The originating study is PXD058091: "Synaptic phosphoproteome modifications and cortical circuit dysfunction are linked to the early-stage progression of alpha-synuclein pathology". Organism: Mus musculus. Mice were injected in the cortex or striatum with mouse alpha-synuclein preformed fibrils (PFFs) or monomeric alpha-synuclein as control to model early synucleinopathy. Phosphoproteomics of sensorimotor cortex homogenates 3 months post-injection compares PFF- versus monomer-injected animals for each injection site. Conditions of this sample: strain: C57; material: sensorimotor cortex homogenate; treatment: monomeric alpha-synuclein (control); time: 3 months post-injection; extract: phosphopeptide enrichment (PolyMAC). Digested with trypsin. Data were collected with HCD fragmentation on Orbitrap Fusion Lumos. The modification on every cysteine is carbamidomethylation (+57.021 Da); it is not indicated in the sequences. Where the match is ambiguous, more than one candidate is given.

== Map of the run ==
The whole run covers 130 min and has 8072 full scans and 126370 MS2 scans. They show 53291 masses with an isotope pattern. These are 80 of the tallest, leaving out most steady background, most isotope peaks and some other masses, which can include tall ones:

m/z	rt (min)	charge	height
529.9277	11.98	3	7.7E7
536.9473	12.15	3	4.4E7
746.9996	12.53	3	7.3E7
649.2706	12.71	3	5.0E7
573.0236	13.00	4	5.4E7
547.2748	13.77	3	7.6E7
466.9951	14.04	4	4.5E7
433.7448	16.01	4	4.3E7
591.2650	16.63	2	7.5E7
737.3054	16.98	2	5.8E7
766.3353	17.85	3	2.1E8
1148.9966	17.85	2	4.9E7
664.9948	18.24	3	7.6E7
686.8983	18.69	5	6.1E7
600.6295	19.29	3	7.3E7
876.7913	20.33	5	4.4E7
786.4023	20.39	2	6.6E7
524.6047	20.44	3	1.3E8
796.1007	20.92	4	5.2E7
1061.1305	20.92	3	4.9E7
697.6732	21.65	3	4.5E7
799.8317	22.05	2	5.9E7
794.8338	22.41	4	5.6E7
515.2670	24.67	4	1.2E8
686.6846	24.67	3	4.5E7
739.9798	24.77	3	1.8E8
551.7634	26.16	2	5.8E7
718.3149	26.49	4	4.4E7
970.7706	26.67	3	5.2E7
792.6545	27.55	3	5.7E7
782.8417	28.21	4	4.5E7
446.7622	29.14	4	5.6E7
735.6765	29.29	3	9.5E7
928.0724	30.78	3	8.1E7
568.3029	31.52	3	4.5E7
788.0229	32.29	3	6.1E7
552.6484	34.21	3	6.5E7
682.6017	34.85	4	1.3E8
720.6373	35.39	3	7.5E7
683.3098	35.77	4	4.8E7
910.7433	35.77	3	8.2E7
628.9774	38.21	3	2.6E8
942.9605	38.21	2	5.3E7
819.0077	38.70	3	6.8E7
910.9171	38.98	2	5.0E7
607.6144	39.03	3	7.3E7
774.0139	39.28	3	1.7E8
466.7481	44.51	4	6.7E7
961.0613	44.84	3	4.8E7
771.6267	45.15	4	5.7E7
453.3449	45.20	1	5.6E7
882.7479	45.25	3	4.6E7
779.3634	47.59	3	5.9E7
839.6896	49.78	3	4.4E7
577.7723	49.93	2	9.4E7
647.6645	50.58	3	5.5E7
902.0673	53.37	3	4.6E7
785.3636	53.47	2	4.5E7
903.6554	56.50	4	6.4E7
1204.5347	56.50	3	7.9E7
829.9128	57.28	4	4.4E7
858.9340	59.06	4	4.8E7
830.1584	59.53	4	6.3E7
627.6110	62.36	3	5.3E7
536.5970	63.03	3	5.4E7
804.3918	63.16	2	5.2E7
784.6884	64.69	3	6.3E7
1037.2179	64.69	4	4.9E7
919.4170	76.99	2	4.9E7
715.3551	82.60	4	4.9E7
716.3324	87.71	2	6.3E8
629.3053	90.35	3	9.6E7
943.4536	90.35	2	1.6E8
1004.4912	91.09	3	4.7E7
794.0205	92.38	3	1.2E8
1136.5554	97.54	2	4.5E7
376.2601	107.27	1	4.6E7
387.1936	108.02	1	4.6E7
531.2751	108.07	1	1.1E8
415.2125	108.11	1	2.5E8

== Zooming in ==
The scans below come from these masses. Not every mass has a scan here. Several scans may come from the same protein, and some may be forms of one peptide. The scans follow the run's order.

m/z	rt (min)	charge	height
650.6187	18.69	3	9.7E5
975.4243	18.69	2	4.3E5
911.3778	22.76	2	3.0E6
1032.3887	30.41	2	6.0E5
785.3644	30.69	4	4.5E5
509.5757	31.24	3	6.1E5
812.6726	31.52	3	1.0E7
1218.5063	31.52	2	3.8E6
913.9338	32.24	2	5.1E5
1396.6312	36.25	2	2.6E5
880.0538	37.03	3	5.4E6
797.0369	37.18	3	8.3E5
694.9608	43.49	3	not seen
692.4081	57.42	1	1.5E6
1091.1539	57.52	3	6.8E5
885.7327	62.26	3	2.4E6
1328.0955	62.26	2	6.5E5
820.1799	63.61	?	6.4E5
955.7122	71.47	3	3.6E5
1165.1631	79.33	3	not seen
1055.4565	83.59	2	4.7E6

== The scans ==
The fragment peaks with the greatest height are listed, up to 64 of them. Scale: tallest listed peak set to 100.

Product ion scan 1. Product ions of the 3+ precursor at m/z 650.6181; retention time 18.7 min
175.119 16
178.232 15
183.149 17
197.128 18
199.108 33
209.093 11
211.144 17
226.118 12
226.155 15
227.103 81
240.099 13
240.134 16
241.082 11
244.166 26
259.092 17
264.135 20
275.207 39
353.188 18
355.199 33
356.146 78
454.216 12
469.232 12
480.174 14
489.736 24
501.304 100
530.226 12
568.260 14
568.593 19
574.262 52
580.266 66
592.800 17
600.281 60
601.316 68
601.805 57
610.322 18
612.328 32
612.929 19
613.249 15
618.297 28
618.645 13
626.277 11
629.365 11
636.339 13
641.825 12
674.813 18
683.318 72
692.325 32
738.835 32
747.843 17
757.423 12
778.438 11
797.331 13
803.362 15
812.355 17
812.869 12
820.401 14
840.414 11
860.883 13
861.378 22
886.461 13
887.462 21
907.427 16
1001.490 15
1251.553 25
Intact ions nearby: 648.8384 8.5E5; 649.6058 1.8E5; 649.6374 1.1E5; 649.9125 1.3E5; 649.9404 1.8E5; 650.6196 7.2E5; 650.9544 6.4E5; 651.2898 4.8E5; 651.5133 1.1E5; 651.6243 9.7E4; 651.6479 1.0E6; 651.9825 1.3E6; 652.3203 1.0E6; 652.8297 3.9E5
Peaks accounted for:
* 275.207 = y2
* 501.304 = y4
* 629.365 = y5
* 757.423 = y6
* 886.461 = y7
* 1001.490 = y8
* 211.144 = b2
* 469.232 = b4
* 612.328 = y5-NH3
* 600.281 = y10-H3PO4²⁺
* 692.325 = y12-H3PO4²⁺
* 797.331 = y13-NH3²⁺
* 183.149 = a2
* 355.199 = internal-PEK
* 356.146 = internal-PEE
Best hit: LPEEPSS(+79.97)EDEQQPEKK (good) / LPEEPS(+79.97)SEDEQQPEKK (speculative)
The fragments leave the site open.
From: Intersectin-1 (Itsn1, Q9Z0R4)

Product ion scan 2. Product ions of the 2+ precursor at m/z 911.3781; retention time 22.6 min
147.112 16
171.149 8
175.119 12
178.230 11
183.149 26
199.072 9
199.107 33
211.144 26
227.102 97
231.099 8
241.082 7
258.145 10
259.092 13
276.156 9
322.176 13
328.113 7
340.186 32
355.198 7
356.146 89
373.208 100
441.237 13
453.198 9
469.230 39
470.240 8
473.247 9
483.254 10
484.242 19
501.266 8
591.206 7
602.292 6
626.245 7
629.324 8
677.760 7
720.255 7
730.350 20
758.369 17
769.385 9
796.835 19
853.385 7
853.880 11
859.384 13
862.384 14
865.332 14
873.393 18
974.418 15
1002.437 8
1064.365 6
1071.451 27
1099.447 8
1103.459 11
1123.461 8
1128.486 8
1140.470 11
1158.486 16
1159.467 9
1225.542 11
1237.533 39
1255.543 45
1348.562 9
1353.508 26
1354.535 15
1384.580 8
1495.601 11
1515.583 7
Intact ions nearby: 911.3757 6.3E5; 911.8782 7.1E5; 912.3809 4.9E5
Compared with scan 1, the neutral mass is about 128.09 Da lighter. The peaks in common include that scan's b2 and b4. Shifted by that mass: scan 1's y2 to 147.112 (y1 here), y4 to 373.208 (y3 here), y5 to 501.266 (y4 here), y6 to 629.324 (y5 here), y7 to 758.369 (y6 here).
Peaks accounted for:
* 147.112 = y1
* 276.156 = y2
* 373.208 = y3
* 501.266 = y4
* 629.324 = y5
* 758.369 = y6
* 873.393 = y7
* 1002.437 = y8
* 1353.508 = y11
* 211.144 = b2
* 340.186 = b3
* 469.230 = b4
* 258.145 = y2-H2O
* 355.198 = y3-H2O
* 483.254 = y4-H2O
* 484.242 = y4-NH3
* 1071.451 = y9-H3PO4
* 1158.486 = y10-H3PO4
* 1255.543 = y11-H3PO4
* 1384.580 = y12-H3PO4
* 322.176 = b3-H2O
* 183.149 = a2
* 441.237 = a4
* 862.384 = precursor-H3PO4²⁺
* 199.107 = internal-PE-CO
* 227.102 = internal-PE
* 231.099 = internal-EE-CO
* 241.082 = internal-EE-H2O
* 259.092 = internal-EE
* 356.146 = internal-PEE
* 453.198 = internal-PEEP
Best hit: LPEEPSS(+79.97)EDEQQPEK (fair) / LPEEPS(+79.97)SEDEQQPEK (speculative)
The fragments leave the site open.
From: Intersectin-1 (Itsn1, Q9Z0R4)

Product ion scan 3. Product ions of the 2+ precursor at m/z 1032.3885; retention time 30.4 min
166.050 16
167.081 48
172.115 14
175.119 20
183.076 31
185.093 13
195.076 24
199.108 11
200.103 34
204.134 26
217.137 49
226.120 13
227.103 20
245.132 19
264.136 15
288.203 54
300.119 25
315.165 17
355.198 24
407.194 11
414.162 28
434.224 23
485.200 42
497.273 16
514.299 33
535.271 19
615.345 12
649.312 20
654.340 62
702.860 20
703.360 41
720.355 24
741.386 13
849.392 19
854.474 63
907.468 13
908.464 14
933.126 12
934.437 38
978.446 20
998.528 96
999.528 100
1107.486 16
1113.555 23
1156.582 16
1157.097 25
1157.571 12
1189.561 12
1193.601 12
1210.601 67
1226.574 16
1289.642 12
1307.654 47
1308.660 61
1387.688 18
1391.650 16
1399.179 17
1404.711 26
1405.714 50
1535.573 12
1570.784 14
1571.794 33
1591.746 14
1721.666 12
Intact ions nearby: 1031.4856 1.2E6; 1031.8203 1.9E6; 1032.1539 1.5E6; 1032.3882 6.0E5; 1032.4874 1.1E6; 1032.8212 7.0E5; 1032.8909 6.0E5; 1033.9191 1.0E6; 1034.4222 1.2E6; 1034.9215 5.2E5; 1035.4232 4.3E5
Peaks accounted for:
* 204.134 = y2
* 434.224 = y4
* 535.271 = y5
* 649.312 = y6
* 720.355 = y7
* 849.392 = y8
* 978.446 = y9
* 1107.486 = y10
* 245.132 = b2
* 315.165 = y3-H2O
* 1535.573 = y14-H3PO4
* 1721.666 = y16-H3PO4
* 217.137 = a2
Best hit: MLGEDS(+79.97)DEEEEANTTEGK (firm)
From: Solute carrier family 4 (anion exchanger), member 1, adaptor protein (Slc4a1ap, E9PX68)

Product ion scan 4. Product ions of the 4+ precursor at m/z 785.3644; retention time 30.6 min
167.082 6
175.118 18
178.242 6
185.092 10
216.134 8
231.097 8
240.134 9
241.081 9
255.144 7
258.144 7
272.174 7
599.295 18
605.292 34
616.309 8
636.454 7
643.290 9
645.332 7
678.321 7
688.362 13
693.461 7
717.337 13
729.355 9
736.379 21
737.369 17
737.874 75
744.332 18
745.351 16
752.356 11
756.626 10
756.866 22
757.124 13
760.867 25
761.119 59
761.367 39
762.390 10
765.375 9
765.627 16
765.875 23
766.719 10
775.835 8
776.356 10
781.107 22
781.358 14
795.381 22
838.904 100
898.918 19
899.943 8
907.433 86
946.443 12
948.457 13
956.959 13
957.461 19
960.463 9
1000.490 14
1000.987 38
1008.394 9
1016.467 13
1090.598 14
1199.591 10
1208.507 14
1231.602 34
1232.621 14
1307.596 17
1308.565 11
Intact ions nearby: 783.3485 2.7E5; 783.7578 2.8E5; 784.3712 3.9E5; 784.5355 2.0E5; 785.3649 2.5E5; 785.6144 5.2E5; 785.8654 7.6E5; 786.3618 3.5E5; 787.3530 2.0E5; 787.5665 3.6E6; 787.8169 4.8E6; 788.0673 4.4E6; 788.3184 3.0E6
Peaks accounted for:
* 175.118 = y1
* 272.174 = y2
* 762.390 = y6
* 1231.602 = y11
* 616.309 = y11²⁺
* 737.874 = y13²⁺
* 795.381 = y14²⁺
* 838.904 = y15²⁺
* 907.433 = y16²⁺
* 605.292 = y16³⁺
* 956.959 = y17²⁺
* 1000.490 = y18²⁺
* 1199.591 = y22²⁺
* 255.144 = y2-NH3
* 745.351 = y6-NH3
* 729.355 = y13-NH3²⁺
* 898.918 = y16-NH3²⁺
* 948.457 = y17-NH3²⁺
* 643.290 = b7-H3PO4
* 744.332 = b8-H3PO4
* 1008.394 = b10-H2O
* 1208.507 = b12-H2O
* 1308.565 = b13-NH3
* 760.867 = precursor-H3PO4⁴⁺
* 781.107 = precursor-NH3⁴⁺
* 167.082 = internal-PS-H2O
* 185.092 = internal-PS
* 761.119 = precursor-H3PO4⁴⁺ isotope
* 761.367 = precursor-H3PO4⁴⁺ 2nd isotope
* 781.358 = precursor-NH3⁴⁺ isotope
* 957.461 = y17²⁺ isotope
Best hit: GS(+79.97)ESGRSTPSLSVHSDSRPPSSTYQQAPR (speculative) / GSES(+79.97)GRSTPSLSVHSDSRPPSSTYQQAPR (speculative) / GSESGRS(+79.97)TPSLSVHSDSRPPSSTYQQAPR (speculative) / GSESGRST(+79.97)PSLSVHSDSRPPSSTYQQAPR (speculative)
The fragments leave the site open.
From: Actin-binding LIM protein 2 (Ablim2, Q8BL65)

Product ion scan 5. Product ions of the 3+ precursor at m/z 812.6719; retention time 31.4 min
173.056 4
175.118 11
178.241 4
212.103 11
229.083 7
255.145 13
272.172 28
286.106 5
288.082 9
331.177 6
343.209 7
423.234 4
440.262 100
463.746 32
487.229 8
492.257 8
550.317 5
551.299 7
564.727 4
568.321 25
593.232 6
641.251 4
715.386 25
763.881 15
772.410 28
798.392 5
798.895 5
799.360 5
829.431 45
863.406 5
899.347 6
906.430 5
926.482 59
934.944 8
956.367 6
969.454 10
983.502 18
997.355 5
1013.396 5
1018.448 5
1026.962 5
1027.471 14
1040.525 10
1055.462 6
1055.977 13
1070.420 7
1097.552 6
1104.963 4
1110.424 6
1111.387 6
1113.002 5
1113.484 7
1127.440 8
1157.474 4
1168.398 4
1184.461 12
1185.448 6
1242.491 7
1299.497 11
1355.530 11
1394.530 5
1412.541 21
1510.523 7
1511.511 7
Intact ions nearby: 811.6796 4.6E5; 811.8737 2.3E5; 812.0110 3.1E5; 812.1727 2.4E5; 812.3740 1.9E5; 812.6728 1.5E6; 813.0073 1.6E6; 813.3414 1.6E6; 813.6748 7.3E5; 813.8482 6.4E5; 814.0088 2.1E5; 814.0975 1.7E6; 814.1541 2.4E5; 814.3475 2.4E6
Peaks accounted for:
* 175.118 = y1
* 272.172 = y2
* 343.209 = y3
* 440.262 = y4
* 568.321 = y5
* 715.386 = y6
* 772.410 = y7
* 829.431 = y8
* 926.482 = y9
* 463.746 = y9²⁺
* 983.502 = y10
* 492.257 = y10²⁺
* 1040.525 = y11
* 1097.552 = y12
* 798.392 = y19²⁺
* 906.430 = y21²⁺
* 934.944 = y22²⁺
* 1018.448 = y23²⁺
* 229.083 = b2
* 286.106 = b3
* 1168.398 = b12
* 1510.523 = b18
* 255.145 = y2-NH3
* 423.234 = y4-NH3
* 551.299 = y5-NH3
* 969.454 = y23-H3PO4²⁺
* 1026.962 = y24-H3PO4²⁺
* 1055.462 = y25-H3PO4²⁺
* 1113.002 = y26-H3PO4²⁺
* 899.347 = b9-H3PO4
* 956.367 = b10-H3PO4
* 1013.396 = b11-H3PO4
* 1070.420 = b12-H3PO4
* 1127.440 = b13-H3PO4
* 1184.461 = b14-H3PO4
* 1355.530 = b17-H3PO4
* 1412.541 = b18-H3PO4
* 173.056 = internal-DG
* 212.103 = internal-GGP
* 288.082 = internal-DGD
* 487.229 = internal-PGGFQ
* 798.895 = y19²⁺ isotope
Best hit: (+42.01)-ADGDS(+79.97)GSERGGGGGGGGGPGGFQPAPR (firm)
From: Transcriptional regulator protein Pur-beta (Purb, O35295)

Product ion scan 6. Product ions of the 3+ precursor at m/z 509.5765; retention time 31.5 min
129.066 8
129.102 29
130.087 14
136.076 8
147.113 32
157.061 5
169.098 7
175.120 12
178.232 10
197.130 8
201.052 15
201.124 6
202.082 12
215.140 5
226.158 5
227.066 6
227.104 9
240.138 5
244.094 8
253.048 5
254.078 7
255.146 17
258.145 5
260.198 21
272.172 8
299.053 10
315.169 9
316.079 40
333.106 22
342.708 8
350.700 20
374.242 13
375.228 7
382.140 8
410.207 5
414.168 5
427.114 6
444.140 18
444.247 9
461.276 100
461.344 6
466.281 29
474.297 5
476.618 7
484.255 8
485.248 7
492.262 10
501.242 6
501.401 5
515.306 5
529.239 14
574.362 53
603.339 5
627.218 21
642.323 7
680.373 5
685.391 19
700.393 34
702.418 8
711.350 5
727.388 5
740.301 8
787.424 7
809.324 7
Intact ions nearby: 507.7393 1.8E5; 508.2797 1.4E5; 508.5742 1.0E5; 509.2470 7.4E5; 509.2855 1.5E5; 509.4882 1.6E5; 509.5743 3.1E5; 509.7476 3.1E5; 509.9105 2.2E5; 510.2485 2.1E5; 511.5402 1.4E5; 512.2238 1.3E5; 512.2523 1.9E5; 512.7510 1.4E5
Peaks accounted for:
* 147.113 = y1
* 375.228 = y3
* 474.297 = y4
* 603.339 = y5
* 700.393 = y6
* 350.700 = y6²⁺
* 787.424 = y7
* 627.218 = b5
* 740.301 = b6
* 414.168 = b7²⁺
* 129.102 = y1-H2O
* 130.087 = y1-NH3
* 258.145 = y2-H2O
* 529.239 = b5-H3PO4
* 642.323 = b6-H3PO4
* 809.324 = b7-H2O
Best hit: RSS(+79.97)SELSPEVVEK (tentative) / RS(+79.97)SSELSPEVVEK (speculative) / RSSS(+79.97)ELSPEVVEK (speculative)
The fragments leave the site open.
From: Serine/arginine repetitive matrix protein 2 (Srrm2, Q8BTI8)

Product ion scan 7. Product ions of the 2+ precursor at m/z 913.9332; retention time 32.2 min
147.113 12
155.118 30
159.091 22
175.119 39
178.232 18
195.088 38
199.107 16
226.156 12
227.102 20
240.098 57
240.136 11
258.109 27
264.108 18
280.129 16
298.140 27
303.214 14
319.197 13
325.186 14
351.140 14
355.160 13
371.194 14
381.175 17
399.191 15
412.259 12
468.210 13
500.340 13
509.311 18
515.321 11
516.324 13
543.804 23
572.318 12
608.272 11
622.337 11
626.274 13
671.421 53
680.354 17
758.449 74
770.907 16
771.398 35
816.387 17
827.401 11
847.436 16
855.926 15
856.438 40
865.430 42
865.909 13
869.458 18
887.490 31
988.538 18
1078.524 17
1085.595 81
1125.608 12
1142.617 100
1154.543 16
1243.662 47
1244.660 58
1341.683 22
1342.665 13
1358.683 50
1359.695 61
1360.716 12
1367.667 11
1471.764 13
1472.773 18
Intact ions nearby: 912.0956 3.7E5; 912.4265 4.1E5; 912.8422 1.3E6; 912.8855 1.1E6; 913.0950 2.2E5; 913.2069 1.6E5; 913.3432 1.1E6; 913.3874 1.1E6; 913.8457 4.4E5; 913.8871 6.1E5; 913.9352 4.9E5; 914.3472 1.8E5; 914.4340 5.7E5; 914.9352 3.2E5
Peaks accounted for:
* 175.119 = y1
* 303.214 = y2
* 671.421 = y6
* 758.449 = y7
* 887.490 = y8
* 988.538 = y9
* 1085.595 = y10
* 1142.617 = y11
* 1243.662 = y12
* 622.337 = y12²⁺
* 1358.683 = y13
* 1471.764 = y14
* 770.907 = y15-H3PO4²⁺
* 258.109 = b3-H3PO4
* 371.194 = b4-H3PO4
* 1244.660 = y12 isotope
* 1359.695 = y13 isotope
* 1472.773 = y14 isotope
Best hit: STS(+79.97)IDTGPTESPASLKR (tentative) / S(+79.97)TSIDTGPTESPASLKR (speculative) / ST(+79.97)SIDTGPTESPASLKR (speculative)
The fragments leave the site open.
From: Intersectin-1 (Itsn1, Q9Z0R4)

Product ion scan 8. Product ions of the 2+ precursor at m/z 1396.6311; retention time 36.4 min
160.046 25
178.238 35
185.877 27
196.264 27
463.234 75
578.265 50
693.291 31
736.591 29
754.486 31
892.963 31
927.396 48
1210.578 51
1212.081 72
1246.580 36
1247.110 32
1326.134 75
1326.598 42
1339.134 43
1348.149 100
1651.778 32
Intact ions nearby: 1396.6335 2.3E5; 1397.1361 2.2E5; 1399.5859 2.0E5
Peaks accounted for:
* 578.265 = y4
* 693.291 = y5
* 1651.778 = b15
Best hit: CFANKVNLSFPSAQSLPAS(+79.97)DT(+79.97)HLK (speculative) / CFANKVNLS(+79.97)FPSAQSLPAS(+79.97)DTHLK (speculative) / CFANKVNLSFPSAQS(+79.97)LPAS(+79.97)DTHLK (speculative) / CFANKVNLS(+79.97)FPSAQSLPASDT(+79.97)HLK (speculative)
The fragments leave the site open.
From: Pregnancy zone protein (Pzp, Q61838), if the peptide is right

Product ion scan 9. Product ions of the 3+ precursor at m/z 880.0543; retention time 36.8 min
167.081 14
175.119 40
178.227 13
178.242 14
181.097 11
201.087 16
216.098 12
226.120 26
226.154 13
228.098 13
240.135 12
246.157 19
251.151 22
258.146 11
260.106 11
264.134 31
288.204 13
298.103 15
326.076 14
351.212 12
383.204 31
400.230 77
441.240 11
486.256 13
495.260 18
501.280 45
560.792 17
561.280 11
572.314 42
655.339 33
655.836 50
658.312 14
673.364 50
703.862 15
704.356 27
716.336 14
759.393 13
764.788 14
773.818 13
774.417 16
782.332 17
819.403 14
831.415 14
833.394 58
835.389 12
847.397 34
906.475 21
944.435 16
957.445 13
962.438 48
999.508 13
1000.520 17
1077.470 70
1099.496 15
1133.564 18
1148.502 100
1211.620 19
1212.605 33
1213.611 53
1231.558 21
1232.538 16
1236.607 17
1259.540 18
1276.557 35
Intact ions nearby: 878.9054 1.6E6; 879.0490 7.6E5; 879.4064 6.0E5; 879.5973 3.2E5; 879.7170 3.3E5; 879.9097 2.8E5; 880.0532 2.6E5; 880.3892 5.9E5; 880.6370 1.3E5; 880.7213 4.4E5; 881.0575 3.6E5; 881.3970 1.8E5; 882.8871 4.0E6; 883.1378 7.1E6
Peaks accounted for:
* 175.119 = y1
* 400.230 = y3
* 501.280 = y4
* 572.314 = y5
* 673.364 = y6
* 833.394 = y7
* 962.438 = y8
* 1077.470 = y9
* 1148.502 = y10
* 1276.557 = y11
* 326.076 = b3
* 1231.558 = b12
* 1232.538 = b23²⁺
* 383.204 = y3-NH3
* 944.435 = y8-H2O
* 1259.540 = y11-NH3
* 228.098 = b3-H3PO4
* 819.403 = b9-H3PO4
* 1099.496 = b11-H2O
* 1133.564 = b12-H3PO4
* 847.397 = precursor-H3PO4³⁺
* 216.098 = internal-TN
* 226.120 = internal-PQ
* 260.106 = internal-MQ
* 351.212 = internal-PPR
Best hit: SGT(+79.97)PPRPGSVTNMQADECTATPQR (fair) / S(+79.97)GTPPRPGSVTNMQADECTATPQR (speculative)
The fragments leave the site open.
From: Serine/arginine repetitive matrix protein 2 (Srrm2, Q8BTI8)

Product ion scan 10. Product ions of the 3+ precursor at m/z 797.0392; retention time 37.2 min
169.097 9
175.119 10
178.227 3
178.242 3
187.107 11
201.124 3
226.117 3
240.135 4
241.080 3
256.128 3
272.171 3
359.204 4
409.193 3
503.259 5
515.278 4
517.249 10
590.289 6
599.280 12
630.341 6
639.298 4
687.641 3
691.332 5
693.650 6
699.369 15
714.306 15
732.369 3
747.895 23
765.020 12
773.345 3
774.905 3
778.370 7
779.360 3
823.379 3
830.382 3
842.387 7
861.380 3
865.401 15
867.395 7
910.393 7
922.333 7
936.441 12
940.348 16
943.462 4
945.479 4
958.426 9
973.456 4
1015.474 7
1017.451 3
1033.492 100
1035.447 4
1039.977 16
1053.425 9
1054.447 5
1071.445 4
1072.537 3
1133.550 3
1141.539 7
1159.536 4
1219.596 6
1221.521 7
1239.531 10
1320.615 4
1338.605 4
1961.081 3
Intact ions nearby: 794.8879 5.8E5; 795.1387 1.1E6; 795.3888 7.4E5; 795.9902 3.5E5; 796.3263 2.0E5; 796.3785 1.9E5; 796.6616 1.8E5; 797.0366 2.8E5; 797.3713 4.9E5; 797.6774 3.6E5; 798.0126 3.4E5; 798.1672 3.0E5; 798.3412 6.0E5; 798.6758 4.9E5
Peaks accounted for:
* 175.119 = y1
* 359.204 = y3
* 503.259 = y5
* 590.289 = y6
* 691.332 = y7
* 778.370 = y8
* 865.401 = y9
* 936.441 = y10
* 1033.492 = y11
* 517.249 = y11²⁺
* 1219.596 = y13
* 1071.445 = b9
* 1015.474 = y11-H2O
* 773.345 = b7-H3PO4
* 940.348 = b8-H2O
* 973.456 = b9-H3PO4
* 1053.425 = b9-H2O
* 1072.537 = b10-H3PO4
* 1239.531 = b11-H2O
* 1338.605 = b12-H2O
* 169.097 = internal-PA
* 187.107 = internal-VS
* 201.124 = internal-SI
* 256.128 = internal-PAS
Best hit: ETRTSS(+79.97)ESIVSVPASSTSGSPSR (speculative) / ETRTS(+79.97)SESIVSVPASSTSGSPSR (speculative) / ETRT(+79.97)SSESIVSVPASSTSGSPSR (speculative) / ET(+79.97)RTSSESIVSVPASSTSGSPSR (speculative)
The fragments leave the site open.
From: Actin-binding LIM protein 2 (Ablim2, Q8BL65)

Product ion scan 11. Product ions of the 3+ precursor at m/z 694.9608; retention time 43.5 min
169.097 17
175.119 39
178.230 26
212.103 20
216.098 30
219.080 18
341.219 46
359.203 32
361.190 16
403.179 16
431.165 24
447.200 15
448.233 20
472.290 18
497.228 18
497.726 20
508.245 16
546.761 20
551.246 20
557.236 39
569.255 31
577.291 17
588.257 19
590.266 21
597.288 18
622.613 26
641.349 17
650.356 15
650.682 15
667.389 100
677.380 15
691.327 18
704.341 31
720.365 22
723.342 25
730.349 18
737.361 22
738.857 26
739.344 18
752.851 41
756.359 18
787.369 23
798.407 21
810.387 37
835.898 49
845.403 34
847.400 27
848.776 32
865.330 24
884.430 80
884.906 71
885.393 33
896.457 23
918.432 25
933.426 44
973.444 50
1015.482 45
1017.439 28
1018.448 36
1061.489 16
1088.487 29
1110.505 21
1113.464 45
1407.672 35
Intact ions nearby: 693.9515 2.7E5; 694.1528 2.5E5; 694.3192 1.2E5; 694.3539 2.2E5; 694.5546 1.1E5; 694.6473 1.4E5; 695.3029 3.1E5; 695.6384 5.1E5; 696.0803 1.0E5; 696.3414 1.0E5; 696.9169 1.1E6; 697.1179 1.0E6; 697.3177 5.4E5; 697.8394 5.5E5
Peaks accounted for:
* 175.119 = y1
* 359.203 = y3
* 691.327 = y7
* 1113.464 = y11
* 557.236 = y11²⁺
* 704.341 = b7
* 847.400 = y9-H3PO4
* 918.432 = y10-H3PO4
* 1015.482 = y11-H3PO4
* 508.245 = y11-H3PO4²⁺
Best hit: TSSESIVS(+79.97)VPASS(+79.97)TSGSPSR (speculative) / TS(+79.97)SESIVSVPASS(+79.97)TSGSPSR (speculative) / TSSES(+79.97)IVSVPASS(+79.97)TSGSPSR (speculative) / TSSESIVS(+79.97)VPAS(+79.97)STSGSPSR (speculative)
The fragments leave the site open.
From: Actin-binding LIM protein 2 (Ablim2, Q8BL65), if the peptide is right

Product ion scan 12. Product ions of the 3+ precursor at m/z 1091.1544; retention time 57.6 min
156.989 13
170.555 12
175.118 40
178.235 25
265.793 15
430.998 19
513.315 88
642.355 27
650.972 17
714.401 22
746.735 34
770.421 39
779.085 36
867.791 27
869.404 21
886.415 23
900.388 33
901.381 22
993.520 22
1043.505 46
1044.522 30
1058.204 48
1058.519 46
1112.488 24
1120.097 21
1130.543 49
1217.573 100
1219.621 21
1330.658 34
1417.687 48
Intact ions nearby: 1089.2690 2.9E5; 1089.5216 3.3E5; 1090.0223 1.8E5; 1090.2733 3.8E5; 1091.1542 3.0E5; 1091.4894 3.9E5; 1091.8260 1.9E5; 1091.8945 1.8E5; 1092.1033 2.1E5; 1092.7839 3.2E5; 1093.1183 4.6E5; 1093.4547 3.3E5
Peaks accounted for:
* 175.118 = y1
* 513.315 = y4
* 642.355 = y5
* 770.421 = y6
* 1043.505 = y9
* 1130.543 = y10
* 1217.573 = y11
* 1330.658 = y12
* 1417.687 = y13
Best hit: GDADTRTNS(+79.97)PDLDSQSLSLSSGTDQEPLQR picked at isotope +1 (tentative) / GDADT(+79.97)RTNSPDLDSQSLSLSSGTDQEPLQR picked at isotope +1 (speculative) / GDADTRT(+79.97)NSPDLDSQSLSLSSGTDQEPLQR picked at isotope +1 (speculative)
The fragments leave the site open.
From: Actin-binding LIM protein 2 (Ablim2, Q8BL65)

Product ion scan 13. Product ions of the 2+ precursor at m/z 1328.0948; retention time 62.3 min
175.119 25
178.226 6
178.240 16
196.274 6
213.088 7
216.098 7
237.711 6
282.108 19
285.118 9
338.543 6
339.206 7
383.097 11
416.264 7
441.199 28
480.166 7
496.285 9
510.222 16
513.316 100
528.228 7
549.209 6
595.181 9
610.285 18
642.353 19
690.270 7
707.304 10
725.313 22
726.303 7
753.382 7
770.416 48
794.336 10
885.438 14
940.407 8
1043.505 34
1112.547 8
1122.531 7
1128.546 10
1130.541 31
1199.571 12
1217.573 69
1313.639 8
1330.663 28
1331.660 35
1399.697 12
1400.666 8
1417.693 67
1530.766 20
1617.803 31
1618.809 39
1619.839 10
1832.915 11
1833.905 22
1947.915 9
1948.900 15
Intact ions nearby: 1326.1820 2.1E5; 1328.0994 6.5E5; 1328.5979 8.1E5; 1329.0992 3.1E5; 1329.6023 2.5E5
Peaks accounted for:
* 175.119 = y1
* 416.264 = y3
* 513.316 = y4
* 642.353 = y5
* 770.416 = y6
* 885.438 = y7
* 1043.505 = y9
* 1130.541 = y10
* 1217.573 = y11
* 1330.663 = y12
* 1417.693 = y13
* 1530.766 = y14
* 1617.803 = y15
* 1832.915 = y17
* 1947.915 = y18
* 216.098 = b2
* 383.097 = b3
* 595.181 = b5
* 496.285 = y4-NH3
* 753.382 = y6-NH3
* 1112.547 = y10-H2O
* 1199.571 = y11-H2O
* 1313.639 = y12-NH3
* 1399.697 = y13-H2O
* 1400.666 = y13-NH3
* 1128.546 = y21-NH3²⁺
* 285.118 = b3-H3PO4
* 610.285 = b6-H3PO4
* 725.313 = b7-H3PO4
* 940.407 = b9-H3PO4
* 213.088 = internal-PD
* 339.206 = internal-PLQ
* 441.199 = internal-PDLD
* 528.228 = internal-PDLDS
* 1331.660 = y12 isotope
* 1618.809 = y15 isotope
* 1833.905 = y17 isotope
Best hit: TNS(+79.97)PDLDSQSLSLSSGTDQEPLQR (firm)
From: Actin-binding LIM protein 2 (Ablim2, Q8BL65)

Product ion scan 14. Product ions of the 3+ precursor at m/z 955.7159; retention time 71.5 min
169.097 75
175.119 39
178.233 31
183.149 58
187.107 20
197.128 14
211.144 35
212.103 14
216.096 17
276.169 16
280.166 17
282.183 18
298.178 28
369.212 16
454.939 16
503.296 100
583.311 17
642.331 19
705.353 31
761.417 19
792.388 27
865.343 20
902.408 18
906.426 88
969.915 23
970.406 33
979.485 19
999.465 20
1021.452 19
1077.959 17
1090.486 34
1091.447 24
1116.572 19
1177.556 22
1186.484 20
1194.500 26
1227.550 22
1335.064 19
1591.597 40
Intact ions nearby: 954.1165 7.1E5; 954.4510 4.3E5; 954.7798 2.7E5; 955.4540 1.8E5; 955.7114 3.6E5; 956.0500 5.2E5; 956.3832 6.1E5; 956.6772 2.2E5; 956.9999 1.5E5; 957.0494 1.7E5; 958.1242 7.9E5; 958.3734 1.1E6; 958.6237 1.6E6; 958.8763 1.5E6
Peaks accounted for:
* 175.119 = y1
* 276.169 = y2
* 503.296 = y5
* 705.353 = y7
* 792.388 = y8
* 906.426 = y10
* 1021.452 = y11
* 169.097 = b2
* 282.183 = b3
* 369.212 = b4
* 1090.486 = y12-H3PO4
* 1227.550 = b11-H2O
* 183.149 = internal-PL-CO
* 211.144 = internal-PL
* 212.103 = internal-NP
* 216.096 = internal-TN
* 280.166 = internal-PLS-H2O
* 298.178 = internal-PLS
Best hit: APLSFTNPLHS(+79.97)DDSDS(+79.97)DGGSSDGAVTR (speculative) / APLSFT(+79.97)NPLHSDDSDS(+79.97)DGGSSDGAVTR (speculative) / APLSFTNPLHSDDS(+79.97)DS(+79.97)DGGSSDGAVTR (speculative) / APLSFTNPLHS(+79.97)DDS(+79.97)DSDGGSSDGAVTR (speculative)
The fragments leave the site open.
From: Tyrosine-protein phosphatase non-receptor type 12 (Ptpn12, P35831), if the peptide is right

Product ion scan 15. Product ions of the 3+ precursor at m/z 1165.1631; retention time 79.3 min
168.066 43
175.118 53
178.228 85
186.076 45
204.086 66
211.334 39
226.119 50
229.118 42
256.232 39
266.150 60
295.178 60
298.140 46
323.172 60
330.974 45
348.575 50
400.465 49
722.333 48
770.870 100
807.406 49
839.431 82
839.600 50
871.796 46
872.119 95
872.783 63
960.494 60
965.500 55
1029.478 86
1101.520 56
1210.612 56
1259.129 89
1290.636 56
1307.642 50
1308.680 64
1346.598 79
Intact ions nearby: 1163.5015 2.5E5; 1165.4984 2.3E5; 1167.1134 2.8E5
Peaks accounted for:
* 175.118 = y1
* 1029.478 = y8
* 1346.598 = y11
* 722.333 = y12²⁺
* 770.870 = y13²⁺
* 229.118 = b2
* 298.140 = b3-H2O
Best hit: LDSMESSETSCRDLSSS(+79.97)PPGPYGQEMYVFR picked at isotope +1 (speculative) / LDS(+79.97)MESSETSCRDLSSSPPGPYGQEMYVFR picked at isotope +1 (speculative) / LDSMES(+79.97)SETSCRDLSSSPPGPYGQEMYVFR picked at isotope +1 (speculative) / LDSMESSETSCRDLS(+79.97)SSPPGPYGQEMYVFR picked at isotope +1 (speculative)
The fragments leave the site open.
From: 5'-AMP-activated protein kinase subunit beta-2 (Prkab2, Q6PAM0), if the peptide is right

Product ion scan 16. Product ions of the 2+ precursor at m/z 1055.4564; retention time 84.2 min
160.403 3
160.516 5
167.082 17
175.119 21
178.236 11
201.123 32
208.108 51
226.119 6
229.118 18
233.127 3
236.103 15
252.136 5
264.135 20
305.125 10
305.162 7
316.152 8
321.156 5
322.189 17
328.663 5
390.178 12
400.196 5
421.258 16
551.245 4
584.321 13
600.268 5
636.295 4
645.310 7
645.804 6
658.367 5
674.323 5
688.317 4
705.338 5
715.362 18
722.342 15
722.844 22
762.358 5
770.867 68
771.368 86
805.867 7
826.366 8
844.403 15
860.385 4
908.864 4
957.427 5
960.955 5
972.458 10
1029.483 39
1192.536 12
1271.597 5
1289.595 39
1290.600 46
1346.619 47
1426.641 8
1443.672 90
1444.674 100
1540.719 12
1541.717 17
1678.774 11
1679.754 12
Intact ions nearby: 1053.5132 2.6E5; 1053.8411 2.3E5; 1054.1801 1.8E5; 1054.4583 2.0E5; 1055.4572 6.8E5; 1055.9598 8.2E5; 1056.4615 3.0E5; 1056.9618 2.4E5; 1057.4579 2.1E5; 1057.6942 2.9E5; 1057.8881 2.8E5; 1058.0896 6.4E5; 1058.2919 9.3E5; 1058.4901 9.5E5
Peaks accounted for:
* 175.119 = y1
* 322.189 = y2
* 421.258 = y3
* 584.321 = y4
* 715.362 = y5
* 844.403 = y6
* 972.458 = y7
* 1029.483 = y8
* 1192.536 = y9
* 1289.595 = y10
* 645.310 = y10²⁺
* 1346.619 = y11
* 1443.672 = y12
* 722.342 = y12²⁺
* 1540.719 = y13
* 770.867 = y13²⁺
* 229.118 = b2
* 316.152 = b3
* 305.162 = y2-NH3
* 1271.597 = y10-H2O
* 636.295 = y10-H2O²⁺
* 1426.641 = y12-NH3
* 762.358 = y13-NH3²⁺
* 201.123 = a2
* 252.136 = internal-PPG
* 722.844 = y12²⁺ isotope
* 771.368 = y13²⁺ isotope
* 1290.600 = y10 isotope
* 1444.674 = y12 isotope
* 1541.717 = y13 isotope
Best hit: DLSSS(+79.97)PPGPYGQEMYVFR (tentative) / DLSS(+79.97)SPPGPYGQEMYVFR (tentative)
The fragments leave the site open.
From: 5'-AMP-activated protein kinase subunit beta-2 (Prkab2, Q6PAM0)

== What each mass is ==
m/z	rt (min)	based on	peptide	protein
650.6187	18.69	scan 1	LPEEPSS(+79.97)EDEQQPEKK (site uncertain)	Itsn1
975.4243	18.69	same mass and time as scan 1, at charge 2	LPEEPSS(+79.97)EDEQQPEKK (site uncertain)	Itsn1
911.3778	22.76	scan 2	LPEEPSS(+79.97)EDEQQPEK (site uncertain)	Itsn1
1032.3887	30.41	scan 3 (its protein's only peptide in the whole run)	MLGEDS(+79.97)DEEEEANTTEGK	Slc4a1ap (rests on one peptide)
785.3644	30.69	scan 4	GS(+79.97)ESGRSTPSLSVHSDSRPPSSTYQQAPR (site uncertain)	Ablim2
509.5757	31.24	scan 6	RSS(+79.97)SELSPEVVEK (site uncertain)	Srrm2
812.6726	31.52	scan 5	(+42.01)-ADGDS(+79.97)GSERGGGGGGGGGPGGFQPAPR	Purb
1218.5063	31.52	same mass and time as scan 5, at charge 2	(+42.01)-ADGDS(+79.97)GSERGGGGGGGGGPGGFQPAPR	Purb
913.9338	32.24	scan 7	STS(+79.97)IDTGPTESPASLKR (site uncertain)	Itsn1
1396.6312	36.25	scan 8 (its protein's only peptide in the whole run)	CFANKVNLSFPSAQSLPAS(+79.97)DT(+79.97)HLK (only a guess)	Pzp, if the peptide is right (rests on one peptide)
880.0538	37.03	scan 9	SGT(+79.97)PPRPGSVTNMQADECTATPQR (site uncertain)	Srrm2
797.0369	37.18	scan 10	ETRTSS(+79.97)ESIVSVPASSTSGSPSR (site uncertain)	Ablim2
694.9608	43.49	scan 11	TSSESIVS(+79.97)VPASS(+79.97)TSGSPSR (only a guess)	Ablim2, if the peptide is right
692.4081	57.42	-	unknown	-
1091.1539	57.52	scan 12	GDADTRTNS(+79.97)PDLDSQSLSLSSGTDQEPLQR picked at isotope +1 (site uncertain)	Ablim2
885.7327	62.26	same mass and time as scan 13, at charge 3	TNS(+79.97)PDLDSQSLSLSSGTDQEPLQR	Ablim2
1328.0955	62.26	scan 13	TNS(+79.97)PDLDSQSLSLSSGTDQEPLQR	Ablim2
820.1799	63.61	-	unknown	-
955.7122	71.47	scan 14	APLSFTNPLHS(+79.97)DDSDS(+79.97)DGGSSDGAVTR (only a guess)	Ptpn12, if the peptide is right
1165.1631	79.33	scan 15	LDSMESSETSCRDLSSS(+79.97)PPGPYGQEMYVFR picked at isotope +1 (only a guess)	Prkab2, if the peptide is right
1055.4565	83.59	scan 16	DLSSS(+79.97)PPGPYGQEMYVFR (site uncertain)	Prkab2

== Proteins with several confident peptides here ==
- Scans 1, 2 and 7: 3 peptides of Intersectin-1 (Itsn1, Q9Z0R4). These scans cover residues 329-344 and 969-985 of its 1714 residues.
- Scans 4, 10, 12 and 13: 4 peptides of Actin-binding LIM protein 2 (Ablim2, Q8BL65). These scans cover residues 275-297, 391-419 and 469-498 of its 612 residues. Scan 11 may belong here too.
- Scans 6 and 9: 2 peptides of Serine/arginine repetitive matrix protein 2 (Srrm2, Q8BTI8). These scans cover residues 821-844 and 1337-1349 of its 2703 residues.